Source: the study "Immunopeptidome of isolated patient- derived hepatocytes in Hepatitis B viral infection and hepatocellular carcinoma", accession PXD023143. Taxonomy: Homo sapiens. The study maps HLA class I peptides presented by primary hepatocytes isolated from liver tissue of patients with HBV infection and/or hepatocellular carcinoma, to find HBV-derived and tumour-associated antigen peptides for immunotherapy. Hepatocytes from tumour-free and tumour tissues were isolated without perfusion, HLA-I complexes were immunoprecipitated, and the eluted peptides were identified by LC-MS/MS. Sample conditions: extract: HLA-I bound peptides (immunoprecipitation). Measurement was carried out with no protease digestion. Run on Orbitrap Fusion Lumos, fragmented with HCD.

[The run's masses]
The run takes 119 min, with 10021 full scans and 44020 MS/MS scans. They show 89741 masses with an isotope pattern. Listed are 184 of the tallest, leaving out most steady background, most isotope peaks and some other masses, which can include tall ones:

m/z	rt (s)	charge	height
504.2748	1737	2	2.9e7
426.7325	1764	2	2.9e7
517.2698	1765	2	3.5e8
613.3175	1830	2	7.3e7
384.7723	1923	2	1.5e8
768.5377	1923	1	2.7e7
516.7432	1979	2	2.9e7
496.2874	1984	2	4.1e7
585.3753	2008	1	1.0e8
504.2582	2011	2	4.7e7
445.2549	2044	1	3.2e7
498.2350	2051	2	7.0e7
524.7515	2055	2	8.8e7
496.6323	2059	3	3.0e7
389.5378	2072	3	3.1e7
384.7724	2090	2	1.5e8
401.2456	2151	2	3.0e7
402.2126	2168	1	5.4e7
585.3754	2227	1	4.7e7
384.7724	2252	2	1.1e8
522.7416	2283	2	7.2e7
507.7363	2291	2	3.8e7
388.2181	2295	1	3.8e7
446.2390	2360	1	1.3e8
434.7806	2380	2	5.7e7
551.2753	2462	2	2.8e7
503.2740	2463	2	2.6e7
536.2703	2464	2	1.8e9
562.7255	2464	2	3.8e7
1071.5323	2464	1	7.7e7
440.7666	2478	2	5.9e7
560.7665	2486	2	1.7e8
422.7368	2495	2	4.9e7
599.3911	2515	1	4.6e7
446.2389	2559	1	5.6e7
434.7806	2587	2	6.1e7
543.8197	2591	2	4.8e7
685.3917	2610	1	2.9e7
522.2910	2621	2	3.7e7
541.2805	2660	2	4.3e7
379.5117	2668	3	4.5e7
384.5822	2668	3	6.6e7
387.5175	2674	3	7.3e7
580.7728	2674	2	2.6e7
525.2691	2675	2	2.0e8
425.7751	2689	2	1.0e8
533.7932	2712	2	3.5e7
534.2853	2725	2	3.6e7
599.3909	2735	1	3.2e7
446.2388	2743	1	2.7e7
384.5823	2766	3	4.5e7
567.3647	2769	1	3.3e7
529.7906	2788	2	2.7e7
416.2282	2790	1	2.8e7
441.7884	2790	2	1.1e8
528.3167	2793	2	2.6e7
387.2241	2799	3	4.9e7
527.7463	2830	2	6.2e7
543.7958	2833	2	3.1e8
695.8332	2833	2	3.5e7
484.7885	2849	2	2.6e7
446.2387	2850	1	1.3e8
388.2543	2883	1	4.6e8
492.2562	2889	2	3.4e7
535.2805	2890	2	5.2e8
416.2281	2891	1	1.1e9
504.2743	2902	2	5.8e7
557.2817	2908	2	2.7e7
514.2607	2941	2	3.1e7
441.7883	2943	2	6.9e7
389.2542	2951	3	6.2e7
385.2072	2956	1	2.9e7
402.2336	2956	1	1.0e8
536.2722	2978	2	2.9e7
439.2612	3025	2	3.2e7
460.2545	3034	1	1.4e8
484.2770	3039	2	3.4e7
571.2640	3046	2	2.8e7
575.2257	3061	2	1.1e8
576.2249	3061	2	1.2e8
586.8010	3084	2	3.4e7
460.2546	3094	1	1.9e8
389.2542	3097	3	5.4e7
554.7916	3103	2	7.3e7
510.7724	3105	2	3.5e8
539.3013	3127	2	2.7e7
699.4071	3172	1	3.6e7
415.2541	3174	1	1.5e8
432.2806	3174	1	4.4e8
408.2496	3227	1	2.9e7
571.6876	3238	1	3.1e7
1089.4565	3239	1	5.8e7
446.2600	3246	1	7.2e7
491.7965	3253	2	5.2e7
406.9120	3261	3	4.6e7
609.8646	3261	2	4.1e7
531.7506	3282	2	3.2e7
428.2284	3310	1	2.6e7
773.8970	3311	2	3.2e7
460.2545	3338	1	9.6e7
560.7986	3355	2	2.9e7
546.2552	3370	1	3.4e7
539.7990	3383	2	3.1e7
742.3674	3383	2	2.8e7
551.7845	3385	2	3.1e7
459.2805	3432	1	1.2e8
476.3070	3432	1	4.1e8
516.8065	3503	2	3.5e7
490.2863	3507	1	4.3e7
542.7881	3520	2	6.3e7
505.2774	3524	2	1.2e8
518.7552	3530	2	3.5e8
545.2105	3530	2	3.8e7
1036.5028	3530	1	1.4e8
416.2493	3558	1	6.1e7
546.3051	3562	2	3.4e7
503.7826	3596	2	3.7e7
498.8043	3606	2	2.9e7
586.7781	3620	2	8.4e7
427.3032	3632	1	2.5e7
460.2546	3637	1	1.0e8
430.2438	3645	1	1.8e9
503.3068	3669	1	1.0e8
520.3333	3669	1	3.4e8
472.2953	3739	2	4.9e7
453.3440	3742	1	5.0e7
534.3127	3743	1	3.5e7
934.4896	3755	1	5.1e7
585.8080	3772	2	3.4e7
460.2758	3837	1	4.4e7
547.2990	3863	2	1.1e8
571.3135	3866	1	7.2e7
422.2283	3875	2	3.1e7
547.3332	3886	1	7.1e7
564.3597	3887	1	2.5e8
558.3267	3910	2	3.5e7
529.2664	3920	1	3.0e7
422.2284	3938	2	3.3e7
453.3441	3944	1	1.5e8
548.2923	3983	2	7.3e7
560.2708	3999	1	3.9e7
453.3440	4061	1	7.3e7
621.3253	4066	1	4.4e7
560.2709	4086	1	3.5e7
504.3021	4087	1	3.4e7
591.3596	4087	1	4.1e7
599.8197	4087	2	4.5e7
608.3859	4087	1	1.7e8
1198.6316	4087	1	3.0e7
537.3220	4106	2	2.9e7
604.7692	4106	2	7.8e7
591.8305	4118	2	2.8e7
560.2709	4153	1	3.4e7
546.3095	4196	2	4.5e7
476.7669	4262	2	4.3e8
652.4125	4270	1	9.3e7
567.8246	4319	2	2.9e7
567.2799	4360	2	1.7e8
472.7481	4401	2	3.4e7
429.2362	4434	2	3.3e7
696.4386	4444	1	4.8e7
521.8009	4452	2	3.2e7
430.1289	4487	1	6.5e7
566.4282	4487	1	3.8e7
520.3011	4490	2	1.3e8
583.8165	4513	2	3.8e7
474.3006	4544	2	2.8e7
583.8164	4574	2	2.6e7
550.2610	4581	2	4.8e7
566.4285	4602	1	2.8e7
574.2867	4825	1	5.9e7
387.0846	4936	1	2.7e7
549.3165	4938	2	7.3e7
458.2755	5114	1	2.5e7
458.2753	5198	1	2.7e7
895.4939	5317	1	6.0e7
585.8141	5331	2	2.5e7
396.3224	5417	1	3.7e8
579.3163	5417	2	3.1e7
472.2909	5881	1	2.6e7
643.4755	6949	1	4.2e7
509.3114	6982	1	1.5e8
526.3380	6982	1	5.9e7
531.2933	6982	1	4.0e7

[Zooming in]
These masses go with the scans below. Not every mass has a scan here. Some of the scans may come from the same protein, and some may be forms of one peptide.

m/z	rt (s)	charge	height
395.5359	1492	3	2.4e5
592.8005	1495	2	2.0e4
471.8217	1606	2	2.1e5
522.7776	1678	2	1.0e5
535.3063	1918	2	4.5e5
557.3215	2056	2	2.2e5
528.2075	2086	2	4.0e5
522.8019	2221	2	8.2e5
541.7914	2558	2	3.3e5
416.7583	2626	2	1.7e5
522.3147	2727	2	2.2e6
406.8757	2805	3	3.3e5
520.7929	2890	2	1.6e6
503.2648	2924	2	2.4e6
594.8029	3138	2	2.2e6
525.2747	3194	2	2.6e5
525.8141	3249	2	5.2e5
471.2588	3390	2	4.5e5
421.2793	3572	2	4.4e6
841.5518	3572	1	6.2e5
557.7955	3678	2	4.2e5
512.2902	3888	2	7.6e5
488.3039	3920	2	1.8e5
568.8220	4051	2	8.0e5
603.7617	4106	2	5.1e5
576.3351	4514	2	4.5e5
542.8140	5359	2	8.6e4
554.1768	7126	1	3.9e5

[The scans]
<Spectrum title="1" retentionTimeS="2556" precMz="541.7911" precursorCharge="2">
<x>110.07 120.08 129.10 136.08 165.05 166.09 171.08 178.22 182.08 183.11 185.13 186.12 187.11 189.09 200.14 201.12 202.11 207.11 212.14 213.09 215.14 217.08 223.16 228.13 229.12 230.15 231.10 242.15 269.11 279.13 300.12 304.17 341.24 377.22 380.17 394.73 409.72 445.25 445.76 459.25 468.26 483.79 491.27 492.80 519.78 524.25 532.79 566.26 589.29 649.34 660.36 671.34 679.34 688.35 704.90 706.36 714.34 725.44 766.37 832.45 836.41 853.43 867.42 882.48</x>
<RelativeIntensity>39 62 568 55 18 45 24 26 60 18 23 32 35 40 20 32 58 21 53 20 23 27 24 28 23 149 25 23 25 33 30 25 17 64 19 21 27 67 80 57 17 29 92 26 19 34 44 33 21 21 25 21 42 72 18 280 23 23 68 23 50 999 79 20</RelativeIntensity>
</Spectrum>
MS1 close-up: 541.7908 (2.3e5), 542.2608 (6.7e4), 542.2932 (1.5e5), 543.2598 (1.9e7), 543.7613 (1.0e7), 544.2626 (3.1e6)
Matches:
* TKFGNRNVF | 99%
Marked peaks: {"120.08": "imm(F)", "166.09": "y(1)+", "212.14": "b(2)-H2O+", "230.15": "b(2)+", "377.22": "b(3)+", "409.72": "b(7)++", "459.25": "b(8)++", "491.27": "y(8)++", "532.79": "prec-H2O++", "649.34": "y(5)+", "706.36": "y(6)+", "836.41": "y(7)-NH3+", "853.43": "y(7)+"}

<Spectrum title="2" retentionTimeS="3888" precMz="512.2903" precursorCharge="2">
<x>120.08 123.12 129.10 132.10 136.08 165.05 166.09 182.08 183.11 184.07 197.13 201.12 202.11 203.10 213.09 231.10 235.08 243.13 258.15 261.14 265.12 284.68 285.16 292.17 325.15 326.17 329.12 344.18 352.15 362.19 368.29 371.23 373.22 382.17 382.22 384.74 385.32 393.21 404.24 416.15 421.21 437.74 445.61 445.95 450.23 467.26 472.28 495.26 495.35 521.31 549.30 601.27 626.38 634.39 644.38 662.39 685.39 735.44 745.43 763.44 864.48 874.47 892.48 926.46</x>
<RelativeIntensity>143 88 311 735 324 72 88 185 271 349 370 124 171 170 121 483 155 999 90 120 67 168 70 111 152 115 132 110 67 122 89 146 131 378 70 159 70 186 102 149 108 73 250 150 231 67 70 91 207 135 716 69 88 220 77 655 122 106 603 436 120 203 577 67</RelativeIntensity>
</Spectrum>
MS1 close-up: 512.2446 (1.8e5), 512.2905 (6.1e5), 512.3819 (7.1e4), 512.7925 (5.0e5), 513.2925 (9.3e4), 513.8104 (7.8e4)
Matches:
* KYTGVLTEL | 99%
Marked peaks: {"132.10": "y(1)+", "136.08": "imm(Y)", "203.10": "int TE-CO", "213.09": "int TE-H2O", "231.10": "int TE", "243.13": "y(2)-H2O+", "258.15": "int TGV", "261.14": "y(2)+", "265.12": "int YT", "292.17": "b(2)+", "344.18": "y(3)-H2O+", "362.19": "y(3)+", "371.23": "int TGVL", "373.22": "b(7)-H2O++", "382.22": "b(7)++", "393.21": "b(3)+", "421.21": "int YTGV", "437.74": "b(8)-H2O++", "450.23": "b(4)+", "521.31": "a(5)+", "549.30": "b(5)+", "634.39": "a(6)+", "644.38": "b(6)-H2O+", "662.39": "b(6)+", "735.44": "a(7)+", "745.43": "b(7)-H2O+", "763.44": "b(7)+", "864.48": "a(8)+", "874.47": "b(8)-H2O+", "892.48": "b(8)+"}

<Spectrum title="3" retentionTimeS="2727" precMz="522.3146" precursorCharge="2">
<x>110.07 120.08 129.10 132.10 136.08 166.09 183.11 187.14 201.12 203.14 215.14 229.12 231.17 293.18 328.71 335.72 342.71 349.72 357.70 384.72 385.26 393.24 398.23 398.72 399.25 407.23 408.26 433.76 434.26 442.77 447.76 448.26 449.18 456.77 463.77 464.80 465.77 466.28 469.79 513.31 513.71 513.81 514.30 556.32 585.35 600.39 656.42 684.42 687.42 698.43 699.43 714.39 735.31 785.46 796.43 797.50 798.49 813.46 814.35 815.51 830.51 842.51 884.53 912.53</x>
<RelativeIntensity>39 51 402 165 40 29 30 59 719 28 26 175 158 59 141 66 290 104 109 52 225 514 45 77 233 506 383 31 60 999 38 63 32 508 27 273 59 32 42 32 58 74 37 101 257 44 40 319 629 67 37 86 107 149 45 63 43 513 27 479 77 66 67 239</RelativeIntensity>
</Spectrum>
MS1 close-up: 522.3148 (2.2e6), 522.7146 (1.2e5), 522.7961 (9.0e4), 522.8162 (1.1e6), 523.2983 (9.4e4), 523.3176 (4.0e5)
Matches:
* DLKSRNVVI | 99%
Marked peaks: {"132.10": "y(1)+", "201.12": "a(2)+", "229.12": "b(2)+", "231.17": "y(2)+", "357.70": "b(6)++", "398.23": "b(7)-H2O++", "398.72": "b(7)-NH3++", "399.25": "y(7)-H2O++", "407.23": "b(7)++", "408.26": "y(7)++", "447.76": "b(8)-H2O++", "448.26": "b(8)-NH3++", "456.77": "b(8)++", "464.80": "y(8)++", "513.31": "prec-H2O++", "687.42": "y(6)+", "714.39": "b(6)+", "785.46": "a(7)+", "796.43": "b(7)-NH3+", "797.50": "y(7)-H2O+", "798.49": "y(7)-NH3+", "813.46": "b(7)+", "815.51": "y(7)+", "884.53": "a(8)+", "912.53": "b(8)+"}

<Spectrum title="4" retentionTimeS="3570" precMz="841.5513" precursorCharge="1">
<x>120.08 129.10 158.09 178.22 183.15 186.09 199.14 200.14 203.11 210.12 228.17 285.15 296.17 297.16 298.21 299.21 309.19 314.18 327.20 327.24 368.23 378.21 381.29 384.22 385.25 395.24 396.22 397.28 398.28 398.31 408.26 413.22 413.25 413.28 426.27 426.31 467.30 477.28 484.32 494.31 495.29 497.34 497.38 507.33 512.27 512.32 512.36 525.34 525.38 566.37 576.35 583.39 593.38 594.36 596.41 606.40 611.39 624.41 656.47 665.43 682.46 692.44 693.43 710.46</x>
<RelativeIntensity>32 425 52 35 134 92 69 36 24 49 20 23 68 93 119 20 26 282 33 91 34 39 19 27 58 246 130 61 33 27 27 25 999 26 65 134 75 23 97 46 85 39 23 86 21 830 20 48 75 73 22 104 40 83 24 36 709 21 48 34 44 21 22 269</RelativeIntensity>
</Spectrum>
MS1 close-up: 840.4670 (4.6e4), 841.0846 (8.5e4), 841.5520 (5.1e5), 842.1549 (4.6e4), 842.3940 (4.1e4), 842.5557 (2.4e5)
Matches:
* NAKVVVVL | 99%
Marked peaks: {"158.09": "a(2)+", "186.09": "b(2)+", "199.14": "int VV", "200.14": "int AK", "228.17": "int KV", "298.21": "int VVV", "299.21": "int AKV", "314.18": "b(3)+", "327.24": "int KVV", "385.25": "a(4)+", "395.24": "b(4)-H2O+", "396.22": "b(4)-NH3+", "397.28": "int VVVV", "398.28": "int AKVV", "413.25": "b(4)+", "426.31": "int KVVV", "484.32": "a(5)+", "494.31": "b(5)-H2O+", "495.29": "b(5)-NH3+", "512.32": "b(5)+", "583.39": "a(6)+", "593.38": "b(6)-H2O+", "594.36": "b(6)-NH3+", "611.39": "b(6)+", "656.47": "y(6)+", "682.46": "a(7)+", "692.44": "b(7)-H2O+", "693.43": "b(7)-NH3+", "710.46": "b(7)+"}

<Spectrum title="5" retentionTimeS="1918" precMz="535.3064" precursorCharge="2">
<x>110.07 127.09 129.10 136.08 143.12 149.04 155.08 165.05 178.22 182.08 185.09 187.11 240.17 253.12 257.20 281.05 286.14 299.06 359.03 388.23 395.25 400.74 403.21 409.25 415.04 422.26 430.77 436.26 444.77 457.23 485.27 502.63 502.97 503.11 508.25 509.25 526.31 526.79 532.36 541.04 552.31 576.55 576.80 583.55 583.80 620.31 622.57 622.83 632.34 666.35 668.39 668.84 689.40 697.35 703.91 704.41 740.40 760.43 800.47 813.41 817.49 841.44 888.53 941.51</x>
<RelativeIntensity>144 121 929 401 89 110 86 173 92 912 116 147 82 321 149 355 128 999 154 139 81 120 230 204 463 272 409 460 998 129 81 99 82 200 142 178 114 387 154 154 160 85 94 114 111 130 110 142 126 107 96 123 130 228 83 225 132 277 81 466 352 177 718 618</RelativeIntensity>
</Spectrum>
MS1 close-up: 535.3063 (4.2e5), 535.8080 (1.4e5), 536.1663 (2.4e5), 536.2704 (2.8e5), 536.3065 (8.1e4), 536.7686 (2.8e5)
Matches:
* KKFKGDLAY | 99%
Marked peaks: {"136.08": "imm(Y)", "182.08": "y(1)+", "240.17": "b(2)-NH3+", "253.12": "y(2)+", "257.20": "b(2)+", "286.14": "int GDL", "400.74": "b(7)-NH3++", "409.25": "b(7)++", "436.26": "b(8)-NH3++", "444.77": "b(8)++", "526.31": "prec-H2O++", "526.79": "prec-NH3++", "532.36": "b(4)+", "666.35": "y(6)+", "704.41": "b(6)+", "800.47": "b(7)-NH3+", "813.41": "y(7)+", "817.49": "b(7)+", "888.53": "b(8)+", "941.51": "y(8)+"}

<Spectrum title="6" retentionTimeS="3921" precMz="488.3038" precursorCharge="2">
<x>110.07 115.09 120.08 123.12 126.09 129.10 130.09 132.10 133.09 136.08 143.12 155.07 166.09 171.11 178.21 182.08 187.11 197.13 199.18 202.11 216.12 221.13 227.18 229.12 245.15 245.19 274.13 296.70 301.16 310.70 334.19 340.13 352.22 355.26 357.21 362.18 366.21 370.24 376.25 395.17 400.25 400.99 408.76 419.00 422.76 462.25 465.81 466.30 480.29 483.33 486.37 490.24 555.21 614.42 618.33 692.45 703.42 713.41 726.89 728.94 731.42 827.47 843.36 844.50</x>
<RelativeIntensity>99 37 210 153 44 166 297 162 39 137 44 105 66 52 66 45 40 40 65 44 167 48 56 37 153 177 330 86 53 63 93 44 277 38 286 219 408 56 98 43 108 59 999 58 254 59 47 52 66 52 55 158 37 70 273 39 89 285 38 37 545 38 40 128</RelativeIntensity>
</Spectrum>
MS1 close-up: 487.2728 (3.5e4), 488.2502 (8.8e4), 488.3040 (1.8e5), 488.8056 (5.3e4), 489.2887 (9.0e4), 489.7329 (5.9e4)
Matches:
* (-17.03)-QLHQKLIL | 99%
Marked peaks: {"110.07": "imm(H)", "132.10": "y(1)+", "197.13": "a(2)+", "227.18": "y(2)-H2O+", "245.19": "y(2)+", "301.16": "b(5)-NH3++", "334.19": "a(3)+", "357.21": "b(6)-H2O++", "362.18": "b(3)+", "366.21": "b(6)++", "370.24": "int QKL", "376.25": "y(6)++", "422.76": "b(7)++", "462.25": "a(4)+", "483.33": "int QKLI", "486.37": "y(4)+", "490.24": "b(4)+", "614.42": "y(5)+", "618.33": "b(5)+", "703.42": "a(6)+", "713.41": "b(6)-H2O+", "731.42": "b(6)+", "827.47": "b(7)-NH3+", "844.50": "b(7)+"}

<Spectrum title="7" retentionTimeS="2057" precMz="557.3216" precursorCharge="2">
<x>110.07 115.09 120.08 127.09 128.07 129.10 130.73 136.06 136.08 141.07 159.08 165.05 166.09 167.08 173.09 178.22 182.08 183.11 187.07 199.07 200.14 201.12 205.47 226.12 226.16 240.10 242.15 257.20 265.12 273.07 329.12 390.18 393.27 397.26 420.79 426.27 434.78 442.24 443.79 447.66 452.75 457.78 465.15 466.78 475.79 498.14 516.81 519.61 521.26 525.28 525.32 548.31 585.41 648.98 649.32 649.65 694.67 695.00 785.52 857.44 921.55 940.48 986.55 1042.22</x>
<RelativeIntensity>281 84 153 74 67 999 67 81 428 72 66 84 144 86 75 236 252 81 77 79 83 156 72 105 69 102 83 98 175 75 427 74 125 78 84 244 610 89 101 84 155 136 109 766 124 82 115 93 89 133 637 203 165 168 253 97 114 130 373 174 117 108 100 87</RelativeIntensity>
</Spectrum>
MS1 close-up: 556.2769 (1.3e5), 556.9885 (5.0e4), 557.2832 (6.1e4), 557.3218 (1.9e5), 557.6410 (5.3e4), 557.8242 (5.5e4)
Matches:
* KKKSISLM(+15.99)Y | 99%
Marked peaks: {"136.08": "imm(Y)", "182.08": "y(1)+", "257.20": "b(2)+", "265.12": "y(2)-CH4SO+", "329.12": "y(2)+", "393.27": "b(7)++", "457.78": "b(8)-H2O++", "466.78": "b(8)++", "525.32": "prec-CH4SO++", "548.31": "prec-H2O++", "585.41": "b(5)+", "785.52": "b(7)+", "857.44": "y(7)+", "921.55": "y(8)-CH4SO+"}

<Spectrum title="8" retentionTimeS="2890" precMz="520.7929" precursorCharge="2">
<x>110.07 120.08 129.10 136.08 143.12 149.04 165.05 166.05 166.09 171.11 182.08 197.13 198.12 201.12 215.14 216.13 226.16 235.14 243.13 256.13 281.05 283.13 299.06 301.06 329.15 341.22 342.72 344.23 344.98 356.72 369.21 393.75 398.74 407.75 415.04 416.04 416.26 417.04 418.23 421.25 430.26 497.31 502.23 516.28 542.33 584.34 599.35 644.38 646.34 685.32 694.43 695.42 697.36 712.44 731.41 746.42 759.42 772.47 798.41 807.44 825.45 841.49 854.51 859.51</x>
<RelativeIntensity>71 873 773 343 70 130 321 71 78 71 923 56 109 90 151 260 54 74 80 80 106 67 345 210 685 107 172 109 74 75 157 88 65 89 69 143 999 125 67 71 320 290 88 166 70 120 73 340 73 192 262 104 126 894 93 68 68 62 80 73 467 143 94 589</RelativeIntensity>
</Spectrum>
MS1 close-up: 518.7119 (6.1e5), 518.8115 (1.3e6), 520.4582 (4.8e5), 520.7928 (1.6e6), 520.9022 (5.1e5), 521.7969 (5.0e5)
Matches:
* SKKPTGLFY | 99%
Marked peaks: {"120.08": "imm(F)", "136.08": "imm(Y)", "143.12": "int GL-CO", "171.11": "int GL", "182.08": "y(1)+", "198.12": "b(2)-H2O+", "216.13": "b(2)+", "226.16": "int KP", "256.13": "int PTG", "329.15": "y(2)+", "344.23": "b(3)+", "356.72": "b(7)++", "369.21": "int PTGL", "421.25": "b(8)-H2O++", "430.26": "b(8)++", "516.28": "int PTGLF", "542.33": "b(5)+", "599.35": "b(6)+", "694.43": "b(7)-H2O+", "697.36": "y(6)+", "712.44": "b(7)+", "807.44": "y(7)-H2O+", "825.45": "y(7)+", "841.49": "b(8)-H2O+", "859.51": "b(8)+"}

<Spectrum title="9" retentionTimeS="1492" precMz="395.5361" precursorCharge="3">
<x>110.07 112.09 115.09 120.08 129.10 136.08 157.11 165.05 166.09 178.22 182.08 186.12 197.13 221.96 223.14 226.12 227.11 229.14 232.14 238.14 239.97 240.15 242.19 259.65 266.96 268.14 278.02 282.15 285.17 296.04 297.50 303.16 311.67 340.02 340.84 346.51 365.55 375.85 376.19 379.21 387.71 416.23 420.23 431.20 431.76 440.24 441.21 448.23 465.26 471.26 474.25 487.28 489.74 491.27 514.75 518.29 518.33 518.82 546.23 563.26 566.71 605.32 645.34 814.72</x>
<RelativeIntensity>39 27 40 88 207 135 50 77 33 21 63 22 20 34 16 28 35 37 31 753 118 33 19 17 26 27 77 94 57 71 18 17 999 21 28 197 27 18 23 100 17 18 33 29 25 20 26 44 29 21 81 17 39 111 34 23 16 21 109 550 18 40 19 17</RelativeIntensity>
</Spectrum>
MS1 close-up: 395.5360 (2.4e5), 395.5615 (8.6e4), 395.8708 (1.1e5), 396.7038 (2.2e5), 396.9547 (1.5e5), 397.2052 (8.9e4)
Matches:
* RQYDSRGRF | 99%
Marked peaks: {"112.09": "imm(R-NH3)", "120.08": "imm(F)", "136.08": "imm(Y)", "166.09": "y(1)+", "259.65": "y(4)-NH3++", "268.14": "b(2)-NH3+", "285.17": "b(2)+", "303.16": "y(5)-NH3++", "311.67": "y(5)++", "379.21": "y(3)+", "420.23": "a(3)+", "431.20": "b(3)-NH3+", "448.23": "b(3)+", "514.75": "y(8)++", "518.29": "y(4)-NH3+", "546.23": "b(4)-NH3+", "563.26": "b(4)+", "605.32": "y(5)-NH3+"}

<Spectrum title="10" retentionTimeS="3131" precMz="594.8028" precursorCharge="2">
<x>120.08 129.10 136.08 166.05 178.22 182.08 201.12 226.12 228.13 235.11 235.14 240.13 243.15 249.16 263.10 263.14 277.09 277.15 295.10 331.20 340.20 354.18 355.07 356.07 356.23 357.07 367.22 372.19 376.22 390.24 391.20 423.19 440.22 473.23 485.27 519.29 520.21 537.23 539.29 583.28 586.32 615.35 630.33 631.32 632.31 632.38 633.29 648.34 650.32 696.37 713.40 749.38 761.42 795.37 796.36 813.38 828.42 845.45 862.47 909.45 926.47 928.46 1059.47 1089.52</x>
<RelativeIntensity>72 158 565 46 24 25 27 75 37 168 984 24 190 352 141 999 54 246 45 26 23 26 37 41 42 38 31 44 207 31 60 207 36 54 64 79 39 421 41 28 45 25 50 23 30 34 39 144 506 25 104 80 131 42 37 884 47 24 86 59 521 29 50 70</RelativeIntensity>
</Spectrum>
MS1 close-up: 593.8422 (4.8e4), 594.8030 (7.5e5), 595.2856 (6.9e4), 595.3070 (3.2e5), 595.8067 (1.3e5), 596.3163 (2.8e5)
Matches:
* VYIYINKEM(+15.99) | 99%
Marked peaks: {"136.08": "imm(Y)", "166.05": "y(1)+", "228.13": "int IN", "235.14": "a(2)+", "243.15": "int NK", "249.16": "int YI-CO", "263.14": "b(2)+", "277.09": "y(2)-H2O+", "277.15": "int YI", "295.10": "y(2)+", "354.18": "int NKE-H2O", "356.23": "int INK", "372.19": "int NKE", "376.22": "b(3)+", "390.24": "int IYI", "391.20": "int YIN", "423.19": "y(3)+", "440.22": "int YIY", "473.23": "y(4)-CH4SO+", "485.27": "int INKE", "519.29": "int YINK", "520.21": "y(4)-NH3+", "537.23": "y(4)+", "539.29": "b(4)+", "586.32": "y(5)-CH4SO+", "632.31": "y(5)-H2O+", "633.29": "y(5)-NH3+", "650.32": "y(5)+", "749.38": "b(6)-NH3+", "795.37": "y(6)-H2O+", "796.36": "y(6)-NH3+", "813.38": "y(6)+", "862.47": "y(7)-CH4SO+", "909.45": "y(7)-NH3+", "926.47": "y(7)+", "1089.52": "y(8)+"}

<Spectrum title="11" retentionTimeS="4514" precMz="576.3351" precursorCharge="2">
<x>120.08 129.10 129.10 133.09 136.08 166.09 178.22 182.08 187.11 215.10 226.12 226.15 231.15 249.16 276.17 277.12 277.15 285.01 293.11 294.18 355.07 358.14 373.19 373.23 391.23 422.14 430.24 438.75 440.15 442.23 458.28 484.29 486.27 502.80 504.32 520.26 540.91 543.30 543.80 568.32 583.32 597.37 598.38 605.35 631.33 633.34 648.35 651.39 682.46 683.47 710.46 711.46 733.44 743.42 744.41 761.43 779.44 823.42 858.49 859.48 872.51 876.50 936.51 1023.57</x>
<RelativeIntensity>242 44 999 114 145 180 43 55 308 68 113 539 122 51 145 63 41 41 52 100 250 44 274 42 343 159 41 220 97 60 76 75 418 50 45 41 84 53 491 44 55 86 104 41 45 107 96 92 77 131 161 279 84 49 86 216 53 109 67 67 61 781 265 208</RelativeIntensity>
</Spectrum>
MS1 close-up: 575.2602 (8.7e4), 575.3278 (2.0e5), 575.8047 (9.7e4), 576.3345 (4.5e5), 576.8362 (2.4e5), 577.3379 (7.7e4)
Matches:
* KFPQFLPKF | 99%
Marked peaks: {"120.08": "imm(F)", "166.09": "y(1)+", "276.17": "b(2)+", "277.15": "y(2)-NH3+", "294.18": "y(2)+", "373.19": "int FPQ", "373.23": "b(3)+", "391.23": "y(3)+", "430.24": "y(7)-NH3++", "438.75": "y(7)++", "486.27": "int PQFL", "504.32": "y(4)+", "520.26": "int FPQF", "583.32": "int PQFLP", "631.33": "b(5)-NH3+", "648.35": "b(5)+", "651.39": "y(5)+", "733.44": "a(6)+", "743.42": "b(6)-H2O+", "744.41": "b(6)-NH3+", "761.43": "b(6)+", "779.44": "y(6)+", "858.49": "b(7)+", "876.50": "y(7)+", "1023.57": "y(8)+"}

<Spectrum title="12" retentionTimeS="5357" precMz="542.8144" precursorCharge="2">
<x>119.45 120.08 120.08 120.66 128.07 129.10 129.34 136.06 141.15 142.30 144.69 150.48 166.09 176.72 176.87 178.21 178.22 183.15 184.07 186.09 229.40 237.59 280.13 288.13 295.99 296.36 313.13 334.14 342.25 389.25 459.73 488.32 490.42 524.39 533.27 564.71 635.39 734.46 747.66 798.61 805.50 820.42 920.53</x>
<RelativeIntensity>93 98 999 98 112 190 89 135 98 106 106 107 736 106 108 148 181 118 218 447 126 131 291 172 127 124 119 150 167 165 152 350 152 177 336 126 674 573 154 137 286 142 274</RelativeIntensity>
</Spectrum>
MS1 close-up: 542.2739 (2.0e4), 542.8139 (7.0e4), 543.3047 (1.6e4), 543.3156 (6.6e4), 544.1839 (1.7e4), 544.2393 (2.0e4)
Matches:
* KFLVFVANF | 99%
Marked peaks: {"120.08": "imm(F)", "166.09": "y(1)+", "186.09": "int AN", "280.13": "y(2)+", "334.14": "y(3)-NH3+", "389.25": "b(3)+", "488.32": "b(4)+", "635.39": "b(5)+", "734.46": "b(6)+", "805.50": "b(7)+"}

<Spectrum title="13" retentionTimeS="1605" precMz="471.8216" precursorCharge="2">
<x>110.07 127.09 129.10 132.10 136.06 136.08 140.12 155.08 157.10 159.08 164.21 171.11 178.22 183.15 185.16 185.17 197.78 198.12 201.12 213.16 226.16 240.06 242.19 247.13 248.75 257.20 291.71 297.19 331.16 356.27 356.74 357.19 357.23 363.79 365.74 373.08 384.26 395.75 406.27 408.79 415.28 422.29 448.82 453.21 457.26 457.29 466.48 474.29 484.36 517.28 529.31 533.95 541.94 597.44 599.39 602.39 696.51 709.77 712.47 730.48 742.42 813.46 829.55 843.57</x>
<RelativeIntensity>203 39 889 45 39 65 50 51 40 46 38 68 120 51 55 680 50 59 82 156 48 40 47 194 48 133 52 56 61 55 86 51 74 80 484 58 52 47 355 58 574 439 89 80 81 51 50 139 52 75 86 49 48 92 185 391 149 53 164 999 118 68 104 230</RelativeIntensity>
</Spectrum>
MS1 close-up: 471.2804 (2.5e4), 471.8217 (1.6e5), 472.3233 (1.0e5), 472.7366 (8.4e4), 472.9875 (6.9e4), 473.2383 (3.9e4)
Matches:
* VLKKKVDI | 98%
Marked peaks: {"132.10": "y(1)+", "185.17": "a(2)+", "213.16": "b(2)+", "242.19": "int LK", "247.13": "y(2)+", "257.20": "int KK", "356.27": "int KKV", "356.74": "y(6)-H2O++", "357.23": "y(6)-NH3++", "365.74": "y(6)++", "406.27": "b(7)++", "422.29": "y(7)++", "474.29": "y(4)+", "484.36": "int KKKV", "597.44": "b(5)+", "602.39": "y(5)+", "696.51": "b(6)+", "712.47": "y(6)-H2O+", "730.48": "y(6)+", "843.57": "y(7)+"}

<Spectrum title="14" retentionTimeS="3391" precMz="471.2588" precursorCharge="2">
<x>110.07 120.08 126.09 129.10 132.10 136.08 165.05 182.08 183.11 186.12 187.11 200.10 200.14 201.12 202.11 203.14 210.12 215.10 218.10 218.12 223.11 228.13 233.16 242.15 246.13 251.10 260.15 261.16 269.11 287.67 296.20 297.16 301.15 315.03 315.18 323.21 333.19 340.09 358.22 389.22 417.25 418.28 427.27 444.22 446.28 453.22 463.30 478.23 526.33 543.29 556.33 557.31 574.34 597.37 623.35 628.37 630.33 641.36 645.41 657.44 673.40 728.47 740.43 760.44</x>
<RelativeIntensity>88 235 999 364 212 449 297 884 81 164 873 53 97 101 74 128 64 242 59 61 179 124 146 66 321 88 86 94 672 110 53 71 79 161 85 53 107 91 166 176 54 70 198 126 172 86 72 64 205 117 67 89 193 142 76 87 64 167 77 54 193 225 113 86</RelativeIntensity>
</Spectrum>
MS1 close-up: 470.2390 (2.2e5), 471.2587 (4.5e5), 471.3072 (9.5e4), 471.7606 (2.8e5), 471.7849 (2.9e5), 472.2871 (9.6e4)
Matches:
* GKFIQVSY | 99%
Marked peaks: {"120.08": "imm(F)", "136.08": "imm(Y)", "182.08": "y(1)+", "186.12": "b(2)+", "251.10": "y(2)-H2O+", "269.11": "y(2)+", "287.67": "b(5)++", "315.18": "b(3)-H2O+", "333.19": "b(3)+", "389.22": "int FIQ", "418.28": "a(4)+", "446.28": "b(4)+", "478.23": "y(4)-H2O+", "556.33": "b(5)-H2O+", "557.31": "b(5)-NH3+", "574.34": "b(5)+", "645.41": "a(6)+", "673.40": "b(6)+", "760.44": "b(7)+"}

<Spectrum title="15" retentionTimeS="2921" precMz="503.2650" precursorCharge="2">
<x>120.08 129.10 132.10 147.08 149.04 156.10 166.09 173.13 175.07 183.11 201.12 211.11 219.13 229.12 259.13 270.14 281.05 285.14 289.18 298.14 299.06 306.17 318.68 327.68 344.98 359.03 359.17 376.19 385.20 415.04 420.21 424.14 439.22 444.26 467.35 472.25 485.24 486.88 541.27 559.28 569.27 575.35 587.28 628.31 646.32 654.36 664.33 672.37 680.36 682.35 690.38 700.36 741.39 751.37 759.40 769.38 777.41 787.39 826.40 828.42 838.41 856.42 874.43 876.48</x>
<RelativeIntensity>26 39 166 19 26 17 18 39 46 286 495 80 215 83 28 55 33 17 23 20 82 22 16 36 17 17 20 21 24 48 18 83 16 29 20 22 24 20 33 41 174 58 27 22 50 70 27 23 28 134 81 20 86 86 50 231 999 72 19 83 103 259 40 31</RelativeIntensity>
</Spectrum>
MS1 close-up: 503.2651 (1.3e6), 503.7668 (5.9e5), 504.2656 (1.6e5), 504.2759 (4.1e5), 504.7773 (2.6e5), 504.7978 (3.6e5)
Matches:
* EVSDRISSL | 99%
Marked peaks: {"132.10": "y(1)+", "147.08": "int SS-CO", "175.07": "int SS", "201.12": "a(2)+", "211.11": "b(2)-H2O+", "219.13": "y(2)+", "229.12": "b(2)+", "285.14": "b(5)-H2O++", "298.14": "b(3)-H2O+", "306.17": "y(3)+", "359.17": "int SDR", "385.20": "b(7)-H2O++", "444.26": "int RISS", "472.25": "int SDRI", "559.28": "a(5)+", "569.27": "b(5)-H2O+", "575.35": "y(5)+", "587.28": "b(5)+", "672.37": "y(6)-H2O+", "682.35": "b(6)-H2O+", "690.38": "y(6)+", "700.36": "b(6)+", "759.40": "y(7)-H2O+", "769.38": "b(7)-H2O+", "777.41": "y(7)+", "787.39": "b(7)+", "856.42": "b(8)-H2O+", "874.43": "b(8)+", "876.48": "y(8)+"}

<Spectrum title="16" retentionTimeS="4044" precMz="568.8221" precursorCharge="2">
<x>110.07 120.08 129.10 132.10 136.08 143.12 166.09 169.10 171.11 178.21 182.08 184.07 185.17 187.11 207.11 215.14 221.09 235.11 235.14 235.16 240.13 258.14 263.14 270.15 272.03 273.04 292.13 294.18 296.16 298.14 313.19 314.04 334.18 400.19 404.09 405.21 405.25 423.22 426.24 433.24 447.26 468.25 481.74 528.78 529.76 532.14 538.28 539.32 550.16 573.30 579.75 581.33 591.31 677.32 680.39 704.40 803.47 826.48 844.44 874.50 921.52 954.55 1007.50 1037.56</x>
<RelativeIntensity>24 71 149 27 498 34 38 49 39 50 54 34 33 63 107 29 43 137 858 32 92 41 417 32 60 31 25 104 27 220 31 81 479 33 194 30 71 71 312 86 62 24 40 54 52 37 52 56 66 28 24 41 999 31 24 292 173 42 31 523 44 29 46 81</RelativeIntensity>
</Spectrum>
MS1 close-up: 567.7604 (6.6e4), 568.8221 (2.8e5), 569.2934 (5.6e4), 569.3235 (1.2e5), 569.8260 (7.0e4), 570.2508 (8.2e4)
Matches:
* VYAVIPAEKF | 99%
Marked peaks: {"120.08": "imm(F)", "136.08": "imm(Y)", "143.12": "int AV-CO", "166.09": "y(1)+", "169.10": "int PA", "171.11": "int AV", "207.11": "int YA-CO", "235.11": "int YA", "235.14": "a(2)+", "240.13": "int EK-H2O", "258.14": "int EK", "263.14": "b(2)+", "294.18": "y(2)+", "296.16": "y(5)++", "298.14": "int PAE", "334.18": "b(3)+", "405.21": "y(3)-H2O+", "405.25": "a(4)+", "423.22": "y(3)+", "426.24": "int PAEK", "433.24": "b(4)+", "447.26": "int YAVI", "573.30": "y(5)-H2O+", "591.31": "y(5)+", "704.40": "y(6)+", "803.47": "y(7)+", "874.50": "y(8)+", "1037.56": "y(9)+"}

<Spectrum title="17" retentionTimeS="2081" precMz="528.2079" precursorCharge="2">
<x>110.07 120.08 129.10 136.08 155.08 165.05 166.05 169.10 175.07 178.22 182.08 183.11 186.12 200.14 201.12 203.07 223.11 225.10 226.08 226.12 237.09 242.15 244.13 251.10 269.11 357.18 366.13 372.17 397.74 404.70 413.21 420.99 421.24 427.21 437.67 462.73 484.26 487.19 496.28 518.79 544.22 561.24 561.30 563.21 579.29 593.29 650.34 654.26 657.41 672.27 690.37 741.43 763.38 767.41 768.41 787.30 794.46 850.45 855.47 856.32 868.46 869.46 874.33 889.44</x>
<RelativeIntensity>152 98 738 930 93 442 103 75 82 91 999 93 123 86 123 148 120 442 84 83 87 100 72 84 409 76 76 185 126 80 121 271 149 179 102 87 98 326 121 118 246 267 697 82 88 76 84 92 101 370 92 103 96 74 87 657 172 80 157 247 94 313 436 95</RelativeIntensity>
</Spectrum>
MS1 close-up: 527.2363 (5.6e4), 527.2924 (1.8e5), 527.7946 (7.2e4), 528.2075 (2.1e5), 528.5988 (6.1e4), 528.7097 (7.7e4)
Matches:
* SHFDGQDSY | 99%
Marked peaks: {"110.07": "imm(H)", "120.08": "imm(F)", "136.08": "imm(Y)", "175.07": "int DS-CO", "182.08": "y(1)+", "203.07": "int DS", "225.10": "b(2)+", "251.10": "y(2)-H2O+", "269.11": "y(2)+", "366.13": "y(3)-H2O+", "372.17": "b(3)+", "437.67": "b(8)++", "487.19": "b(4)+", "544.22": "b(5)+", "654.26": "b(6)-H2O+", "672.27": "b(6)+", "787.30": "b(7)+", "856.32": "b(8)-H2O+", "874.33": "b(8)+"}

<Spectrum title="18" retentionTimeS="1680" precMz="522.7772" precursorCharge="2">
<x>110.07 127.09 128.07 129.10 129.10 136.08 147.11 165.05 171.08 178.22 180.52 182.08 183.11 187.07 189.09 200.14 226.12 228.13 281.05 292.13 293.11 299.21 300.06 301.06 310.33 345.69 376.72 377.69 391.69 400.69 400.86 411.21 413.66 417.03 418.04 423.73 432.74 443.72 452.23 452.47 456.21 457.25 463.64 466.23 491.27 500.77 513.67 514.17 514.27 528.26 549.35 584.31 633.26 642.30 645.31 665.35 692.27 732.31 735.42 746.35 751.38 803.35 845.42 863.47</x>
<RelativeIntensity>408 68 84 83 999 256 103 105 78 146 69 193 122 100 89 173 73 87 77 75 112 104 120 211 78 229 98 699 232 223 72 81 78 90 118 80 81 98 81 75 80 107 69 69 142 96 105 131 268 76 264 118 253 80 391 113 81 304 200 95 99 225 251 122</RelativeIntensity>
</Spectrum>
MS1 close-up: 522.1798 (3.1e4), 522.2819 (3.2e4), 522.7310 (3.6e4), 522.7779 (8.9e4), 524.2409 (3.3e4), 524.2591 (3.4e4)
Matches:
* AKVLHGEQY | 99%
Marked peaks: {"110.07": "imm(H)", "136.08": "imm(Y)", "182.08": "y(1)+", "183.11": "b(2)-NH3+", "200.14": "b(2)+", "292.13": "y(2)-H2O+", "293.11": "y(2)-NH3+", "299.21": "b(3)+", "423.73": "b(8)-NH3++", "514.27": "prec-NH3++", "549.35": "b(5)+", "633.26": "y(5)+", "735.42": "b(7)+", "746.35": "y(6)+", "845.42": "y(7)+", "863.47": "b(8)+"}

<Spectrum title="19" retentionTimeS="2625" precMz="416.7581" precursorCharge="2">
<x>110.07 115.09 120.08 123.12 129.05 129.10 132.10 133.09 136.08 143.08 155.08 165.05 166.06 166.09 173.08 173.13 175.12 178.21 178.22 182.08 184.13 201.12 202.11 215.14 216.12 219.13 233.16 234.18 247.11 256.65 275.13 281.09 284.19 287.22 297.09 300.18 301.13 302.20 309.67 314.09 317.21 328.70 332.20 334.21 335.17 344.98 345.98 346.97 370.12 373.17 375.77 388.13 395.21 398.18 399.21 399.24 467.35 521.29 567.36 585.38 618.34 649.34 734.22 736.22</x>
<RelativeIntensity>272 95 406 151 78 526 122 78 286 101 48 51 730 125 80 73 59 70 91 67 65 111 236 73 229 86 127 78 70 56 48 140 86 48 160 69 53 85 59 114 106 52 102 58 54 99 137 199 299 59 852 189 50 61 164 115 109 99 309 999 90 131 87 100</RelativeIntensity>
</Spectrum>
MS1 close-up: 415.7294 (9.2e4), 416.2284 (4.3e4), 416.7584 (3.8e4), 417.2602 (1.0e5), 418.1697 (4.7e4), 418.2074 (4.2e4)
Matches: not identified

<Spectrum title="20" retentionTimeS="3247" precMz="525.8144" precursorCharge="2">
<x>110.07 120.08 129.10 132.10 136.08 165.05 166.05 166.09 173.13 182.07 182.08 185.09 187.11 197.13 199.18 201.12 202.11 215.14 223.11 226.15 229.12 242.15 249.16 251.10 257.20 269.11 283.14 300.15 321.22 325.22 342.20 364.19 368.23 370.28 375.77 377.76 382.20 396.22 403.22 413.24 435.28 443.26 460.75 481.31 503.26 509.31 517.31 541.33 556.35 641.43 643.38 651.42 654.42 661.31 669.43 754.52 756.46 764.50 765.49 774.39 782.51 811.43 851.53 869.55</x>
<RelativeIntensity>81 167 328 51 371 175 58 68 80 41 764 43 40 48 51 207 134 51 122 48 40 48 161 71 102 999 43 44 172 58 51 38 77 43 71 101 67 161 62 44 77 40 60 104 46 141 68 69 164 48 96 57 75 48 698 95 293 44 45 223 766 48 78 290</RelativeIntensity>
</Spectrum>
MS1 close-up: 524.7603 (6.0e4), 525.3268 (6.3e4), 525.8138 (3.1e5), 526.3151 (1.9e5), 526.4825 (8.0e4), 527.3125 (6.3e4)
Matches:
* KKADLILSY | 99%
Marked peaks: {"136.08": "imm(Y)", "173.13": "int LS-CO", "182.08": "y(1)+", "201.12": "int LS", "229.12": "int DL", "251.10": "y(2)-H2O+", "257.20": "b(2)+", "269.11": "y(2)+", "300.15": "int ADL", "342.20": "int DLI", "364.19": "y(3)-H2O+", "382.20": "y(3)+", "413.24": "int ADLI", "435.28": "b(8)++", "443.26": "b(4)+", "517.31": "prec-NH3++", "556.35": "b(5)+", "641.43": "a(6)+", "651.42": "b(6)-H2O+", "669.43": "b(6)+", "754.52": "a(7)+", "764.50": "b(7)-H2O+", "765.49": "b(7)-NH3+", "782.51": "b(7)+", "851.53": "b(8)-H2O+", "869.55": "b(8)+"}

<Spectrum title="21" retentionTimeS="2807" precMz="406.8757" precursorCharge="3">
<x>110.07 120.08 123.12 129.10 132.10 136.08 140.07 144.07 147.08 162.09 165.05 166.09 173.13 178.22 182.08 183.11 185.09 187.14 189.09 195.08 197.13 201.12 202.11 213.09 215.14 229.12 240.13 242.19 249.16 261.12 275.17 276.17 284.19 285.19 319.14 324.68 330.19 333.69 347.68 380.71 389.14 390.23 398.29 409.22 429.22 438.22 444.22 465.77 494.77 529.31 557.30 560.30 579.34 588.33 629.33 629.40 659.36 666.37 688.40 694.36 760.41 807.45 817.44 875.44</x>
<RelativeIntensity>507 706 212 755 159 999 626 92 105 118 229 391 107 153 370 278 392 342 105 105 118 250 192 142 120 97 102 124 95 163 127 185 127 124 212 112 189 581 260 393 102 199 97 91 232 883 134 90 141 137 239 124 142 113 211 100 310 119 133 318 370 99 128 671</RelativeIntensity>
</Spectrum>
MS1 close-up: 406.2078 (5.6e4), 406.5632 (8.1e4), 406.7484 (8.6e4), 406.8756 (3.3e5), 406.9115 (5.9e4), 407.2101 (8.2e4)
Matches:
* ETIDTARLHY | 99%
Marked peaks: {"110.07": "imm(H)", "136.08": "imm(Y)", "182.08": "y(1)+", "213.09": "b(2)-H2O+", "319.14": "y(2)+", "330.19": "y(5)++", "380.71": "y(6)++", "429.22": "y(7)-H2O++", "438.22": "y(7)++", "444.22": "int DTAR", "494.77": "y(8)++", "588.33": "y(4)+", "659.36": "y(5)+", "760.41": "y(6)+", "875.44": "y(7)+"}

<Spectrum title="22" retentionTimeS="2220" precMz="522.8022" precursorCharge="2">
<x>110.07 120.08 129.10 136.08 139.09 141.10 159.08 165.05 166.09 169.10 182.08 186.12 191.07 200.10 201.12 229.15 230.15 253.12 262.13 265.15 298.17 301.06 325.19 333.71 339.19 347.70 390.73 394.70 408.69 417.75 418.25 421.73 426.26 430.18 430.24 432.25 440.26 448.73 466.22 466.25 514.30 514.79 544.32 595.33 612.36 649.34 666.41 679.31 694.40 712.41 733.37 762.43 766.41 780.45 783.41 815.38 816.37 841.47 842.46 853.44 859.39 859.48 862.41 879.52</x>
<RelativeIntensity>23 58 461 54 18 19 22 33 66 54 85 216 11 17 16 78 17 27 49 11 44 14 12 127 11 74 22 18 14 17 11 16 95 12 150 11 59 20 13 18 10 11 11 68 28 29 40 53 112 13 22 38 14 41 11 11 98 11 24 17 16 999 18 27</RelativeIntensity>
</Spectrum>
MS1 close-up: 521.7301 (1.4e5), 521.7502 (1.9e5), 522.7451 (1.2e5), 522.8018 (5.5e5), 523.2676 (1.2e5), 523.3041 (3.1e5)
Matches:
* GKPIRNNVF | 99%
Marked peaks: {"120.08": "imm(F)", "166.09": "y(1)+", "169.10": "b(2)-NH3+", "186.12": "b(2)+", "265.15": "y(2)+", "325.19": "b(6)-NH3++", "333.71": "b(6)++", "390.73": "b(7)++", "421.73": "y(7)-NH3++", "430.24": "y(7)++", "440.26": "b(8)++", "595.33": "int PIRNN", "649.34": "y(5)+", "666.41": "b(6)+", "694.40": "int PIRNNV", "762.43": "y(6)+", "780.45": "b(7)+", "842.46": "y(7)-NH3+", "859.48": "y(7)+", "879.52": "b(8)+"}

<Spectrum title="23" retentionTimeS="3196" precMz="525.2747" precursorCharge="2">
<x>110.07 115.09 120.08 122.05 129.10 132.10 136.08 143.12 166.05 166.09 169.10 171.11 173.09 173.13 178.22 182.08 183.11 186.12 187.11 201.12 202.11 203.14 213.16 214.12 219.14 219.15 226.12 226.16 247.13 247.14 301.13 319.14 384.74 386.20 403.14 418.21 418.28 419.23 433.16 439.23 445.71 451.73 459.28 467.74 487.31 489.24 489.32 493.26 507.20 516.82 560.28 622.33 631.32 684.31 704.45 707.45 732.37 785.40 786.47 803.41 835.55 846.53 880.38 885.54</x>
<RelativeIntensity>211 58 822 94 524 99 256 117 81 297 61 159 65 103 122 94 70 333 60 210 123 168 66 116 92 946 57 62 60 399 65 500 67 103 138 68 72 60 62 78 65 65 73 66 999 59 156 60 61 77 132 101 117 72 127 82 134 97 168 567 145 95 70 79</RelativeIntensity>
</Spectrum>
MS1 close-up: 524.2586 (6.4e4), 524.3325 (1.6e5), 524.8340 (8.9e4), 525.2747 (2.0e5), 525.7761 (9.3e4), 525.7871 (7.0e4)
Matches:
* FVATAAAVHY | 99%
Marked peaks: {"110.07": "imm(H)", "120.08": "imm(F)", "136.08": "imm(Y)", "143.12": "int VA-CO", "171.11": "int VA", "173.09": "int AT", "182.08": "y(1)+", "214.12": "int AAA", "219.15": "a(2)+", "247.14": "b(2)+", "301.13": "y(2)-H2O+", "319.14": "y(2)+", "418.21": "y(3)+", "419.23": "b(4)+", "489.24": "y(4)+", "560.28": "y(5)+", "631.32": "y(6)+", "732.37": "y(7)+", "785.40": "y(8)-H2O+", "803.41": "y(8)+"}

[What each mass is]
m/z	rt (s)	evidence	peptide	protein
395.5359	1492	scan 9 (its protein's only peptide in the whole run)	RQYDSRGRF	HNF4A (or a close relative) (rests on one peptide)
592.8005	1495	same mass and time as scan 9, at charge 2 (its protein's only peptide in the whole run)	RQYDSRGRF	HNF4A (or a close relative) (rests on one peptide)
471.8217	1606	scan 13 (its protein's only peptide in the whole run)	VLKKKVDI	MYO1F (rests on one peptide)
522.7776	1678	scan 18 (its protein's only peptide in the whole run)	AKVLHGEQY	HSD17B4 (rests on one peptide)
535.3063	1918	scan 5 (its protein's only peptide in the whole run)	KKFKGDLAY	C8orf76 (or a close relative) (rests on one peptide)
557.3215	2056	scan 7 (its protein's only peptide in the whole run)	KKKSISLM(+15.99)Y	SLA (rests on one peptide)
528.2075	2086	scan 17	SHFDGQDSY	MAP3K20
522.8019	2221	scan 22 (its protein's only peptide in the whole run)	GKPIRNNVF	PDLIM5 (rests on one peptide)
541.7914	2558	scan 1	TKFGNRNVF	LENG8
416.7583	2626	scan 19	no label	-
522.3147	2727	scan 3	DLKSRNVVI	MAP3K20
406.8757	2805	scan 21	ETIDTARLHY	HEATR5B
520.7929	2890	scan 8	SKKPTGLFY	MYO9B
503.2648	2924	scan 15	EVSDRISSL	BCR
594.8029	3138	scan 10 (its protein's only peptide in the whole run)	VYIYINKEM(+15.99)	TMEM220 (rests on one peptide)
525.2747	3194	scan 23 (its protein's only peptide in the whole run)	FVATAAAVHY	MMD (rests on one peptide)
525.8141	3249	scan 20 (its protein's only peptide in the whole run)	KKADLILSY	NIF3L1 (rests on one peptide)
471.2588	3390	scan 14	GKFIQVSY	MYO9B
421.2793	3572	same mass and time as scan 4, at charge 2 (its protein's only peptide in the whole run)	NAKVVVVL	CXCL12 (rests on one peptide)
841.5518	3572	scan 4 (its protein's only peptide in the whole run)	NAKVVVVL	CXCL12 (rests on one peptide)
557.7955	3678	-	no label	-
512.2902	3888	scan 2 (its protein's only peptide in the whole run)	KYTGVLTEL	GLDC (rests on one peptide)
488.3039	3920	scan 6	(-17.03)-QLHQKLIL	CDK5RAP2
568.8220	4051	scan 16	VYAVIPAEKF	ATPAF1
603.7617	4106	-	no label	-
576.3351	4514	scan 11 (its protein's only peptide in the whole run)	KFPQFLPKF	TARBP1 (rests on one peptide)
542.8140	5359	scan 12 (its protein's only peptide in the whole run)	KFLVFVANF	GDI1 (rests on one peptide)
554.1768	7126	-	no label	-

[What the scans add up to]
- Scans 3 and 17: 2 peptides of Mitogen-activated protein kinase kinase kinase 20 (MAP3K20, Q9NYL2). These scans cover residues 133-141 and 603-611 of its 800 residues.
- Scans 8 and 14: 2 peptides of Unconventional myosin-IXb (MYO9B, Q13459). These scans cover residues 297-304 and 583-591 of its 2157 residues.